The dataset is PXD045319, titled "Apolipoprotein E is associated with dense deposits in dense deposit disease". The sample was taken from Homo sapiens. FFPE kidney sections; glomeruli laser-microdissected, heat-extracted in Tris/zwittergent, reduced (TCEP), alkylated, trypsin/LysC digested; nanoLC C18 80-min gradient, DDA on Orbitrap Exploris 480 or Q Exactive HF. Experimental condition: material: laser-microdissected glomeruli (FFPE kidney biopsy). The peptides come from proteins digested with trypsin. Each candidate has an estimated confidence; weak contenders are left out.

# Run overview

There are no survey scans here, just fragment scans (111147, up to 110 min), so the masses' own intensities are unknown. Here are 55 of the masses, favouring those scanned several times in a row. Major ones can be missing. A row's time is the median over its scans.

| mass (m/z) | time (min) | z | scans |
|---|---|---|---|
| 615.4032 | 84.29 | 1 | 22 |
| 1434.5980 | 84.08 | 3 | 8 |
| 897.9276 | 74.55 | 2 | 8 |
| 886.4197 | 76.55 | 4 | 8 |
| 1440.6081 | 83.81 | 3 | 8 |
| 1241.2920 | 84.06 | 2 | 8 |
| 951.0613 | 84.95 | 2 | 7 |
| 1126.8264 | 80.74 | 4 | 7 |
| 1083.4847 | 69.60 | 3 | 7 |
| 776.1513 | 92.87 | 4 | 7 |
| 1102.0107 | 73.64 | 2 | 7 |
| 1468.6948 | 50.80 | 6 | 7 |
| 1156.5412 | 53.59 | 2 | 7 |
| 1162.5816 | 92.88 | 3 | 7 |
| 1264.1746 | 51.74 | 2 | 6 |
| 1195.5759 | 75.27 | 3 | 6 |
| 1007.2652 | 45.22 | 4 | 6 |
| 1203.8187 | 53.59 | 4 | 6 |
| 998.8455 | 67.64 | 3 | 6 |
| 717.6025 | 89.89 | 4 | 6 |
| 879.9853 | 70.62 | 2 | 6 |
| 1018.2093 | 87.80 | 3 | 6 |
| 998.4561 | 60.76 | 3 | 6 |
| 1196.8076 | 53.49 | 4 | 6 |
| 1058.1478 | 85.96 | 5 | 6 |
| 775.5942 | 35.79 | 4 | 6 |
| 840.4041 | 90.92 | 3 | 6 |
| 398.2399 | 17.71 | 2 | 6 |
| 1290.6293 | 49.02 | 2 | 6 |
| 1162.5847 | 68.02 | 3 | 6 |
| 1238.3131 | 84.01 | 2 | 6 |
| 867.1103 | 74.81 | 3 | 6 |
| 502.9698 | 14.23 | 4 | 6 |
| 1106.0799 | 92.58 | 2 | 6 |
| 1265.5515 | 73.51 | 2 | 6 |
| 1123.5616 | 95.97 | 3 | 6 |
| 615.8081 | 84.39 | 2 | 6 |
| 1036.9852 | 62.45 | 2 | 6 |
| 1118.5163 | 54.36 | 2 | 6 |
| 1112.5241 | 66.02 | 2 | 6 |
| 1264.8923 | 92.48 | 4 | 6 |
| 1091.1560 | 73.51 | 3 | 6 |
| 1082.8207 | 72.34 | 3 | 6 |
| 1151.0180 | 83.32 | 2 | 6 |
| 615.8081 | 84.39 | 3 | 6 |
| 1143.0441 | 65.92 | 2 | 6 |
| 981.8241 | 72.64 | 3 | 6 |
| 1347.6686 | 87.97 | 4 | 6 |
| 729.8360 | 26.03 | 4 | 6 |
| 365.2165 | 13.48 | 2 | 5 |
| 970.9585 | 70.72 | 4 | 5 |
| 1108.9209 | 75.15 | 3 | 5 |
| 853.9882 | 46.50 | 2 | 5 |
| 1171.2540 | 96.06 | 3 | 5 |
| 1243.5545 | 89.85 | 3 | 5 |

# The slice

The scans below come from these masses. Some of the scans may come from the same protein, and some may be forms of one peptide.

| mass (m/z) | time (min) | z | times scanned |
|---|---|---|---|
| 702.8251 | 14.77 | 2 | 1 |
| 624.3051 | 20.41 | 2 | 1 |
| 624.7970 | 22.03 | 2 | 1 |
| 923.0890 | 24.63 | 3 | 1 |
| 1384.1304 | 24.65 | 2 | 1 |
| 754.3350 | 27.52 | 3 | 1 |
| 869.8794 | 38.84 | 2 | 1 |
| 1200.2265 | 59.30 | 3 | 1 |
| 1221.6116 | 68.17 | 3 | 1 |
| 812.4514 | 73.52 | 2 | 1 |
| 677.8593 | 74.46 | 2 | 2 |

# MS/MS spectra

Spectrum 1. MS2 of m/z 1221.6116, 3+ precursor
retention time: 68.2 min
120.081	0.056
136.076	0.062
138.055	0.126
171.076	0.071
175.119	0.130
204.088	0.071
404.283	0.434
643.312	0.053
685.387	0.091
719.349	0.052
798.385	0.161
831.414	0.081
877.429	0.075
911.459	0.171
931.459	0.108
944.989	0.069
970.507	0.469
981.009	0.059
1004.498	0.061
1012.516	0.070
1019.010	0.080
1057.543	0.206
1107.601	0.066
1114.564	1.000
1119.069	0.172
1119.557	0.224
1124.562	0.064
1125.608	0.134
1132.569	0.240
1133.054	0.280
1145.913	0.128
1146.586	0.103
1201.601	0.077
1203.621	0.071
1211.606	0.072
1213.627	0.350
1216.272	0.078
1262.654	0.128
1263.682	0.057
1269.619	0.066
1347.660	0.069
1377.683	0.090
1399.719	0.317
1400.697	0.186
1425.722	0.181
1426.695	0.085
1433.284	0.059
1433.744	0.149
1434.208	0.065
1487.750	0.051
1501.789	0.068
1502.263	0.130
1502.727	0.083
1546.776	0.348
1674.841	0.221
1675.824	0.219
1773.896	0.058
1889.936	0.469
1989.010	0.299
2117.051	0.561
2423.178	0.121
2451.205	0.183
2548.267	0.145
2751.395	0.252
Putative peptide: LDSPTFHLTLHYPTEHVQFWVGSPSTPAGWVR (confidence 99%)
Peak labels:
* 120.081 = imm. F
* 136.076 = imm. Y
* 175.119 = y_1+
* 643.312 = b_6-H2O+
* 685.387 = y_6+
* 798.385 = b_7+
* 911.459 = b_8+
* 970.507 = y_9+
* 1012.516 = b_9+
* 1057.543 = y_10+
* 1107.601 = b_10-H2O+
* 1114.564 = y_11+
* 1119.557 = y_20++
* 1125.608 = b_10+
* 1132.569 = b_19++
* 1213.627 = y_12+
* 1262.654 = b_11+
* 1269.619 = y_22++
* 1399.719 = y_13+
* 1425.722 = b_12+
* 1546.776 = y_14+
* 1674.841 = y_15+
* 1773.896 = y_16+
* 1889.936 = b_16+
* 1989.010 = b_17+
* 2117.051 = b_18+

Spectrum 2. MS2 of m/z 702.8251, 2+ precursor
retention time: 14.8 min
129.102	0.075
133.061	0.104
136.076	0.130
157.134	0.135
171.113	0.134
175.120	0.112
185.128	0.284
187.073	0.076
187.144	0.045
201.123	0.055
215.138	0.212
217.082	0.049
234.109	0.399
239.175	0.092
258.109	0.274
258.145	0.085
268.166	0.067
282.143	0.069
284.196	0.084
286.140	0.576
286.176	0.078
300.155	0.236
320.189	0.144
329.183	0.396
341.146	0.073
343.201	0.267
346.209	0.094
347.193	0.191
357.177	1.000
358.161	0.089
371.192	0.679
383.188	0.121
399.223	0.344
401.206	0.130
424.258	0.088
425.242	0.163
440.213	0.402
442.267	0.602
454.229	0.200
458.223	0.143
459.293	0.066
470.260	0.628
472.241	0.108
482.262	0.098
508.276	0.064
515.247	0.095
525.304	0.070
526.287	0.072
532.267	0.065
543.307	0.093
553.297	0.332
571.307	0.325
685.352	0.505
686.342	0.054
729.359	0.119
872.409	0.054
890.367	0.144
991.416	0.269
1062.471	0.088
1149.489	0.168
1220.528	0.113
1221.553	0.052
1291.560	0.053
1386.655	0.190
Putative peptide: no reliable match

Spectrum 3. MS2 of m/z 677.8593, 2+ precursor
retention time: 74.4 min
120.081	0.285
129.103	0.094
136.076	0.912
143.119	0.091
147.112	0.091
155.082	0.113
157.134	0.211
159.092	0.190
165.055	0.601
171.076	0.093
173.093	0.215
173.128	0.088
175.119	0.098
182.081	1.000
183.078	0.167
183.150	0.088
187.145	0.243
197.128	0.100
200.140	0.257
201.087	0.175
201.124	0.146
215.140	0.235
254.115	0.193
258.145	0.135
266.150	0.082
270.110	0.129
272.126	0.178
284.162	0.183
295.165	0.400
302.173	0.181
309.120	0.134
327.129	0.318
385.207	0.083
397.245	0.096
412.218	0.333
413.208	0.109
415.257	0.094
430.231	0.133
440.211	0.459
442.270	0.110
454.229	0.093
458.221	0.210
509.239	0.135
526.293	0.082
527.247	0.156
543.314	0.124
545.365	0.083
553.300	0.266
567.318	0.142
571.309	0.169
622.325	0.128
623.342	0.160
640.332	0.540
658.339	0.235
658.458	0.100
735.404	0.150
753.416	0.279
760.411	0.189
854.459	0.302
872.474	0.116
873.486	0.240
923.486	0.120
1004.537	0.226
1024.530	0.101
Putative peptide: EASGLLSLTSTLY (confidence 99%)
Peak labels:
* 136.076 = imm. Y
* 173.093 = a_2+
* 173.128 = internal LS-CO
* 182.081 = y_1+
* 183.078 = b_2-H2O+
* 187.145 = internal LT-CO
* 197.128 = internal LT-H2O
* 201.087 = b_2+
* 201.124 = internal LS
* 215.140 = internal LT
* 258.145 = internal SGL
* 270.110 = b_3-H2O+
* 284.162 = internal SLT-H2O
* 295.165 = y_2+
* 302.173 = internal SLT
* 327.129 = b_4-H2O+
* 415.257 = internal LSLT
* 430.231 = a_5+
* 440.211 = b_5-H2O+
* 458.221 = b_5+
* 543.314 = a_6+
* 553.300 = b_6-H2O+
* 571.309 = b_6+
* 640.332 = b_7-H2O+
* 658.339 = b_7+
* 753.416 = b_8-H2O+
* 854.459 = b_9-H2O+
* 872.474 = b_9+

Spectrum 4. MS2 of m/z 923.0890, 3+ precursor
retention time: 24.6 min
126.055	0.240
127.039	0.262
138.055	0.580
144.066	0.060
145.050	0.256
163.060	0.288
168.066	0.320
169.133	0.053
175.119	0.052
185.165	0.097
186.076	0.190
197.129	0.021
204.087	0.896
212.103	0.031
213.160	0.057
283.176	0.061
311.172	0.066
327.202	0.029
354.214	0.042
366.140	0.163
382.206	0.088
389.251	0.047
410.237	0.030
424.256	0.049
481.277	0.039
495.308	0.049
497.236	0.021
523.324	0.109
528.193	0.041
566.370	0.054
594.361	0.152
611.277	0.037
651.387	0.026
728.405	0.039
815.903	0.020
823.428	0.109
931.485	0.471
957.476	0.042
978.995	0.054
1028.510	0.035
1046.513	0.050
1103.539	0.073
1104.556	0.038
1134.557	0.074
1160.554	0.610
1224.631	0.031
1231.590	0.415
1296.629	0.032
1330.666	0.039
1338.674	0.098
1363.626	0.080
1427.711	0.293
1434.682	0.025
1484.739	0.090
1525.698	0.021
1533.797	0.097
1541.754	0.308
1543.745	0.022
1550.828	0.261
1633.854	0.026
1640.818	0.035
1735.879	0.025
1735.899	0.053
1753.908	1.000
Putative peptide: LVGGPVAGGDPN[+1216.4229]QTIR (confidence 90%)
Peak labels:
* 138.055 = oxonium HexNAc fragment
* 144.066 = oxonium HexNAc fragment
* 168.066 = oxonium HexNAc-2H2O
* 169.133 = internal PV-CO
* 175.119 = y_1+
* 185.165 = a_2+
* 186.076 = oxonium HexNAc-H2O
* 197.129 = internal PV
* 204.087 = oxonium HexNAc
* 212.103 = internal PN
* 213.160 = b_2+
* 311.172 = internal VGGP
* 327.202 = b_4+
* 366.140 = oxonium HexHexNAc
* 382.206 = internal PVAGG
* 389.251 = y_3+
* 424.256 = b_5+
* 497.236 = internal PVAGGD
* 523.324 = b_6+
* 528.193 = oxonium Hex2HexNAc
* 566.370 = a_7+
* 594.361 = b_7+
* 651.387 = b_8+
* 728.405 = y_6+
* 823.428 = b_10+
* 957.476 = y_9+
* 978.995 = Y2++
* 1028.510 = y_10+
* 1224.631 = y_12+
* 1338.674 = y_14+
* 1550.828 = Y0+
* 1753.908 = Y1+

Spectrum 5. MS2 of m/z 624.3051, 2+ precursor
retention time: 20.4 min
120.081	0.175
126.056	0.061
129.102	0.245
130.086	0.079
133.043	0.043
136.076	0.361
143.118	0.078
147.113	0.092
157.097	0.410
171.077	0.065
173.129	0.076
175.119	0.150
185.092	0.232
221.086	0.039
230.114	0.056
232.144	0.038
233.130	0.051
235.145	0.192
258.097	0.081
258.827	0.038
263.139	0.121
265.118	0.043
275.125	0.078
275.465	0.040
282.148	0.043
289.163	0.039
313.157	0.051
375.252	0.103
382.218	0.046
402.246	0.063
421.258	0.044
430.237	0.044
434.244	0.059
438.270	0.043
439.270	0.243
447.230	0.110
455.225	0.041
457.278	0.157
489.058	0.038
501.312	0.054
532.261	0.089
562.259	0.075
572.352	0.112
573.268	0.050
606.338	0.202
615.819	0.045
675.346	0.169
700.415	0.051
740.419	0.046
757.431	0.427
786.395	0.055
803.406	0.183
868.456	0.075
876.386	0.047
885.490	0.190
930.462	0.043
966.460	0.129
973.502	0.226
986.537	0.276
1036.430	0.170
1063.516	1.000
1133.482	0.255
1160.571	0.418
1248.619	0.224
Putative peptide: SPPYQLDSQGR (confidence 99%)
Peak labels:
* 136.076 = imm. Y
* 157.097 = a_2+
* 175.119 = y_1+
* 185.092 = b_2+
* 232.144 = y_2+
* 282.148 = b_3+
* 447.230 = y_4+
* 532.261 = y_9++
* 562.259 = y_5+
* 573.268 = b_5+
* 675.346 = y_6+
* 803.406 = y_7+
* 966.460 = y_8+
* 1063.516 = y_9+
* 1160.571 = y_10+

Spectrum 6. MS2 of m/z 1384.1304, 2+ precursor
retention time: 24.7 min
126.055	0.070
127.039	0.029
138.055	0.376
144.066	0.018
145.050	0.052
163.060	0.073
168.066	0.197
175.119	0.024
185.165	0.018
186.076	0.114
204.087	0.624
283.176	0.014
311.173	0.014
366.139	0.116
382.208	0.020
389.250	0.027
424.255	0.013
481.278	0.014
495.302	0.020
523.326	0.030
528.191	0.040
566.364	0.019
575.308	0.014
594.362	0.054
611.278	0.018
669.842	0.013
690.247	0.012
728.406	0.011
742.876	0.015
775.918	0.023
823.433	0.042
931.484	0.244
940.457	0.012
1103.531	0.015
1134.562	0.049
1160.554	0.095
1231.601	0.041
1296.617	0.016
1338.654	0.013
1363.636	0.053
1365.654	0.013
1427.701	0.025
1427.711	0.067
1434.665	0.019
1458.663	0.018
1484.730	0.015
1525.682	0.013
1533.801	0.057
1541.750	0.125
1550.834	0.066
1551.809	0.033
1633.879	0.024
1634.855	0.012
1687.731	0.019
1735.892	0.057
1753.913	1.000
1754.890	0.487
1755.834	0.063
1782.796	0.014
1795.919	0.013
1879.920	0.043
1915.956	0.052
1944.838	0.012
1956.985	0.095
Putative peptide: LVGGPVAGGDPN[+1216.4229]QTIR (confidence 90%)
Peak labels:
* 138.055 = oxonium HexNAc fragment
* 144.066 = oxonium HexNAc fragment
* 168.066 = oxonium HexNAc-2H2O
* 175.119 = y_1+
* 185.165 = a_2+
* 186.076 = oxonium HexNAc-H2O
* 204.087 = oxonium HexNAc
* 311.173 = internal VGGP
* 366.139 = oxonium HexHexNAc
* 382.208 = internal PVAGG
* 389.250 = y_3+
* 424.255 = b_5+
* 523.326 = b_6+
* 528.191 = oxonium Hex2HexNAc
* 566.364 = a_7+
* 594.362 = b_7+
* 669.842 = y_14++
* 728.406 = y_6+
* 775.918 = Y0++
* 823.433 = b_10+
* 940.457 = y_9-NH3+
* 1550.834 = Y0+
* 1753.913 = Y1+
* 1956.985 = Y2+

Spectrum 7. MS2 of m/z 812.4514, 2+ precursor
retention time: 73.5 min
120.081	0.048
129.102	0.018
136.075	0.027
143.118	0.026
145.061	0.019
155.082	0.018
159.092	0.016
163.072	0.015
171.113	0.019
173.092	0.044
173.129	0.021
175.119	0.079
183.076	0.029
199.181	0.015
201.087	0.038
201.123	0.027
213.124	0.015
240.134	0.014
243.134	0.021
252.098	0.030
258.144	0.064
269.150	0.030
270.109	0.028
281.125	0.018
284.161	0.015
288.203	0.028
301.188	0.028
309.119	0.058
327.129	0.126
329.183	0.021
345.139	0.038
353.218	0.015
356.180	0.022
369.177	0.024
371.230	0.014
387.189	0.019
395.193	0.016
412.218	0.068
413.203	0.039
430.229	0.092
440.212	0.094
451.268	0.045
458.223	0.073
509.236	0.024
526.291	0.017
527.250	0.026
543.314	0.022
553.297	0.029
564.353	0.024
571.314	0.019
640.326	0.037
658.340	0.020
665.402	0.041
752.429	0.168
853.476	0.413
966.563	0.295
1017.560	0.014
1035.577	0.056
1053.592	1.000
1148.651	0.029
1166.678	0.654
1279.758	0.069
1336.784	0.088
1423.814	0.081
Against scan 3, the neutral mass is about 269.18 Da heavier. Recurring here: scan 3's b_2+, b_5+, b_6+ and b_7+. Moved by the same mass: scan 3's y_1+ to 451.268 (y_3+ here), y_2+ to 564.353 (y_4+ here).
Putative peptide: EASGLLSLTSTLYLR (confidence 99%)
Peak labels:
* 136.075 = imm. Y
* 143.118 = internal GL-CO
* 145.061 = internal SG
* 171.113 = internal GL
* 173.092 = a_2+
* 173.129 = internal LS-CO
* 175.119 = y_1+
* 183.076 = b_2-H2O+
* 201.087 = b_2+
* 201.123 = internal LS
* 240.134 = internal SGL-H2O
* 258.144 = internal SGL
* 270.109 = b_3-H2O+
* 288.203 = y_2+
* 327.129 = b_4-H2O+
* 329.183 = internal ASGL
* 345.139 = b_4+
* 371.230 = internal SGLL
* 430.229 = a_5+
* 440.212 = b_5-H2O+
* 451.268 = y_3+
* 458.223 = b_5+
* 543.314 = a_6+
* 553.297 = b_6-H2O+
* 564.353 = y_4+
* 571.314 = b_6+
* 640.326 = b_7-H2O+
* 658.340 = b_7+
* 665.402 = y_5+
* 752.429 = y_6+
* 853.476 = y_7+
* 966.563 = y_8+
* 1035.577 = y_9-H2O+
* 1053.592 = y_9+
* 1166.678 = y_10+
* 1279.758 = y_11+
* 1336.784 = y_12+
* 1423.814 = y_13+

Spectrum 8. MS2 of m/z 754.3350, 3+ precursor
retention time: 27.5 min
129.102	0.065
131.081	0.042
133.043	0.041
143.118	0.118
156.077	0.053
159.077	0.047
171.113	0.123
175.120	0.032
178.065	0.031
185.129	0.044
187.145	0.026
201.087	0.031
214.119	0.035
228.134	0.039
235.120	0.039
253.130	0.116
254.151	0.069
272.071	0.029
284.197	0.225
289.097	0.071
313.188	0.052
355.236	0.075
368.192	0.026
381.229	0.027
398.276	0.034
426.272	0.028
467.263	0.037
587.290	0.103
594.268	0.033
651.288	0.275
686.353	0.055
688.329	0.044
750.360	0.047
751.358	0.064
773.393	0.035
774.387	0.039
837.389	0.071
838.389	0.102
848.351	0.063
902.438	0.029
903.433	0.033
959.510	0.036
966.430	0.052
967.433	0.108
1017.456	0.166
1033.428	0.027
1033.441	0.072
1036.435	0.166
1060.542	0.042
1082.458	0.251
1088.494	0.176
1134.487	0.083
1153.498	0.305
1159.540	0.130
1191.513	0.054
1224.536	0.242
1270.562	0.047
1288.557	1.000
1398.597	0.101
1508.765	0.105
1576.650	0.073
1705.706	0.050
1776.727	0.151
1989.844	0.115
Putative peptide: GTLGGVAEC[+57.0215]QPGTGQC[+57.0215]FC[+57.0215]KPH (confidence 99%)
Peak labels:
* 131.081 = a_2+
* 133.043 = imm. C(cam)
* 156.077 = y_1+
* 159.077 = b_2+
* 214.119 = internal GGV
* 228.134 = internal LGG
* 235.120 = y_2-H2O+
* 253.130 = y_2+
* 254.151 = b_3-H2O+
* 368.192 = b_5-H2O+
* 381.229 = y_3+
* 467.263 = b_6-H2O+
* 688.329 = y_5+
* 848.351 = y_6+
* 1033.428 = y_8+
* 1134.487 = y_9+
* 1191.513 = y_10+
* 1270.562 = y_11-H2O+
* 1288.557 = y_11+
* 1398.597 = y_12-H2O+
* 1576.650 = y_13+
* 1705.706 = y_14+
* 1776.727 = y_15+
* 1989.844 = y_18+

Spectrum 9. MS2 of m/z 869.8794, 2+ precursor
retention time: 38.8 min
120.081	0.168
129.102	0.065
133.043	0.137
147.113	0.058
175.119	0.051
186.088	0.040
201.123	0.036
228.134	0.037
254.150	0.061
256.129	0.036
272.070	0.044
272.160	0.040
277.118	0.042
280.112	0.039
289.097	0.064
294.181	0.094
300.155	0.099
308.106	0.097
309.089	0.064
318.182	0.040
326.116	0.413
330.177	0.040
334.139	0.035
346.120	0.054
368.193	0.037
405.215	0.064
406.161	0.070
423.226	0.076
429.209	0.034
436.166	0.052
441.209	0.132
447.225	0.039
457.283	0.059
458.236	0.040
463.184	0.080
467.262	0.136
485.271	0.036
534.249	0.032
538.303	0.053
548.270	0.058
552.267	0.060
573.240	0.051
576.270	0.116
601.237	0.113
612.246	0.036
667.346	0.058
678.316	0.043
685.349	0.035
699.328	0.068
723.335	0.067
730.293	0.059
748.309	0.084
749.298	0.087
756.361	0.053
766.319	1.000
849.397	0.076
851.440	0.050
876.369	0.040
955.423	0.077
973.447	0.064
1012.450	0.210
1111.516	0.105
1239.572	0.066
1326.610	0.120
Against scan 8, the neutral mass is about 522.24 Da lighter. Moved by the same mass: scan 8's y_6+ to 326.116 (y_2+ here), y_9+ to 612.246 (y_5+ here), y_11+ to 766.319 (y_7+ here).
Putative peptide: GTLGGVAEC[+57.0215]QPGTGQC[+57.0215]F (confidence 90%)
Peak labels:
* 120.081 = imm. F
* 133.043 = imm. C(cam)
* 186.088 = internal GQ
* 228.134 = internal LGG
* 254.150 = b_3-H2O+
* 256.129 = internal PGT
* 272.160 = b_3+
* 289.097 = internal C[+57.0215]Q
* 300.155 = internal VAE
* 308.106 = y_2-H2O+
* 326.116 = y_2+
* 346.120 = internal GQC[+57.0215]
* 368.193 = b_5-H2O+
* 436.166 = y_3-H2O+
* 441.209 = internal PGTGQ
* 467.262 = b_6-H2O+
* 485.271 = b_6+
* 538.303 = b_7-H2O+
* 601.237 = internal PGTGQC[+57.0215]
* 612.246 = y_5+
* 667.346 = b_8-H2O+
* 685.349 = b_8+
* 748.309 = y_7-H2O+
* 749.298 = y_7-NH3+
* 766.319 = y_7+
* 876.369 = y_8-H2O+
* 955.423 = b_10-H2O+
* 973.447 = b_10+

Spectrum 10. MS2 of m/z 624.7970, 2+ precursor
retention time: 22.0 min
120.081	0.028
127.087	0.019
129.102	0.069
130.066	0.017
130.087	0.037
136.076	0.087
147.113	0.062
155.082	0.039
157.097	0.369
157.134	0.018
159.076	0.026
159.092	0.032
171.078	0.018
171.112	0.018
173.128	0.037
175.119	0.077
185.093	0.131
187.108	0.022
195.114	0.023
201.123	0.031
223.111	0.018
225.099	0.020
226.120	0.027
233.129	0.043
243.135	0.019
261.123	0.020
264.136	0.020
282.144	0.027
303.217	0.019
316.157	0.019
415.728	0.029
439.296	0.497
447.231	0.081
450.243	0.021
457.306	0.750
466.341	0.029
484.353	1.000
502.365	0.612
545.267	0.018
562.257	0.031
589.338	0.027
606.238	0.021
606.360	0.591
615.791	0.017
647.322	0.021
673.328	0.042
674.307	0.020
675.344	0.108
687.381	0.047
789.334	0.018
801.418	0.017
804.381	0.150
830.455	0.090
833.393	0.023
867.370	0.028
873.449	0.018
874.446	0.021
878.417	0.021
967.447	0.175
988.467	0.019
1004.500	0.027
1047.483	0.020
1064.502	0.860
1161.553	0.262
Relative to scan 5, the neutral mass is about 0.98 Da heavier. Shared peaks include that scan's b_2+, b_3+, y_1+, y_4+, y_5+ and y_6+. Shifted by that mass: that scan's y_7+ to 804.381, y_8+ to 967.447, y_9+ to 1064.502, y_10+ to 1161.553.
Putative peptide: SPPYQ[+0.9840]LDSQGR (confidence 99%)
Peak labels:
* 136.076 = imm. Y
* 157.097 = a_2+
* 175.119 = y_1+
* 185.093 = b_2+
* 264.136 = b_3-H2O+
* 282.144 = b_3+
* 447.231 = y_4+
* 562.257 = y_5+
* 615.791 = precursor-H2O++
* 675.344 = y_6+
* 804.381 = y_7+
* 967.447 = y_8+
* 1047.483 = y_9-NH3+
* 1064.502 = y_9+
* 1161.553 = y_10+

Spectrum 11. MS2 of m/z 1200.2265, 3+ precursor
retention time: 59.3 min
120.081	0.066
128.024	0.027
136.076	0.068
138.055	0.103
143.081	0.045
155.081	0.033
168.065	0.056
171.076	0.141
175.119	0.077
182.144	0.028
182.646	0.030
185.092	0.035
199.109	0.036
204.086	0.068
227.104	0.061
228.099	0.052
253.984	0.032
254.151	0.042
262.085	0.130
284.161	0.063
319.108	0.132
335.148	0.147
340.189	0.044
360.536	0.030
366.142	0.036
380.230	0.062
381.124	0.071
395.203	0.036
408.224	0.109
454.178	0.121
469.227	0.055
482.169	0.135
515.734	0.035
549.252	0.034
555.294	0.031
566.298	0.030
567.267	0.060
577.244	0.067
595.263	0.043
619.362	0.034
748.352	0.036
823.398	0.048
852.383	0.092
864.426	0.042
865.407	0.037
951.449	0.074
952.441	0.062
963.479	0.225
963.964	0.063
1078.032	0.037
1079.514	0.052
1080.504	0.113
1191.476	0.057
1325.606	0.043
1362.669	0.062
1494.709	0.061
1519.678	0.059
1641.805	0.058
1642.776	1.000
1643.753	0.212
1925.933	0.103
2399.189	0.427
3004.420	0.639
Putative peptide: TC[+57.0215]GYIPELEYGYVQPSVPPYQHGVSVEVN[+0.9840]C[+57.0215]R (confidence 85%)
Peak labels:
* 136.076 = imm. Y
* 175.119 = y_1+
* 185.092 = internal PS
* 199.109 = internal PE-CO
* 227.104 = internal PE
* 262.085 = b_2+
* 284.161 = internal PSV
* 319.108 = b_3+
* 335.148 = y_2+
* 340.189 = internal IPE
* 381.124 = internal C[+57.0215]GY
* 454.178 = a_4+
* 469.227 = internal PELE
* 482.169 = b_4+
* 549.252 = y_4+
* 577.244 = b_5-H2O+
* 595.263 = b_5+
* 963.479 = y_17++
* 1642.776 = y_14+
* 1925.933 = y_17+
* 3004.420 = y_26+

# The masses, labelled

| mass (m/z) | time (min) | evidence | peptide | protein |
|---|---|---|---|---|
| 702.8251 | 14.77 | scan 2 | no label | - |
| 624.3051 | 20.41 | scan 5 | SPPYQLDSQGR | BCAM |
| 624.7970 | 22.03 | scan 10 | SPPYQ[+0.9840]LDSQGR | BCAM |
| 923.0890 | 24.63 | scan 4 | LVGGPVAGGDPN[+1216.4229]QTIR | LAMA5 |
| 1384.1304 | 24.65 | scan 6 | LVGGPVAGGDPN[+1216.4229]QTIR | LAMA5 |
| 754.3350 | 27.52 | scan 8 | GTLGGVAEC[+57.0215]QPGTGQC[+57.0215]FC[+57.0215]KPH | LAMA5 |
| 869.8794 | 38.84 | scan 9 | GTLGGVAEC[+57.0215]QPGTGQC[+57.0215]F | LAMA5 |
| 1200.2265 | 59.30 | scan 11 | TC[+57.0215]GYIPELEYGYVQPSVPPYQHGVSVEVN[+0.9840]C[+57.0215]R | CFHR5 |
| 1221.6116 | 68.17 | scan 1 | LDSPTFHLTLHYPTEHVQFWVGSPSTPAGWVR | BCAM |
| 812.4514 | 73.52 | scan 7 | EASGLLSLTSTLYLR | BCAM |
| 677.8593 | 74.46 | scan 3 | EASGLLSLTSTLY | BCAM |

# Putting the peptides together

- Scans 1, 3, 5, 7 and 10: 4 peptides of Basal cell adhesion molecule (BCAM, P50895). These scans cover residues 99-109, 211-225 and 251-282 of its 628 residues.
- Scans 4, 6, 8 and 9: 3 peptides of Laminin subunit alpha-5 (LAMA5, O15230). These scans cover residues 84-99 and 782-802 of its 3695 residues.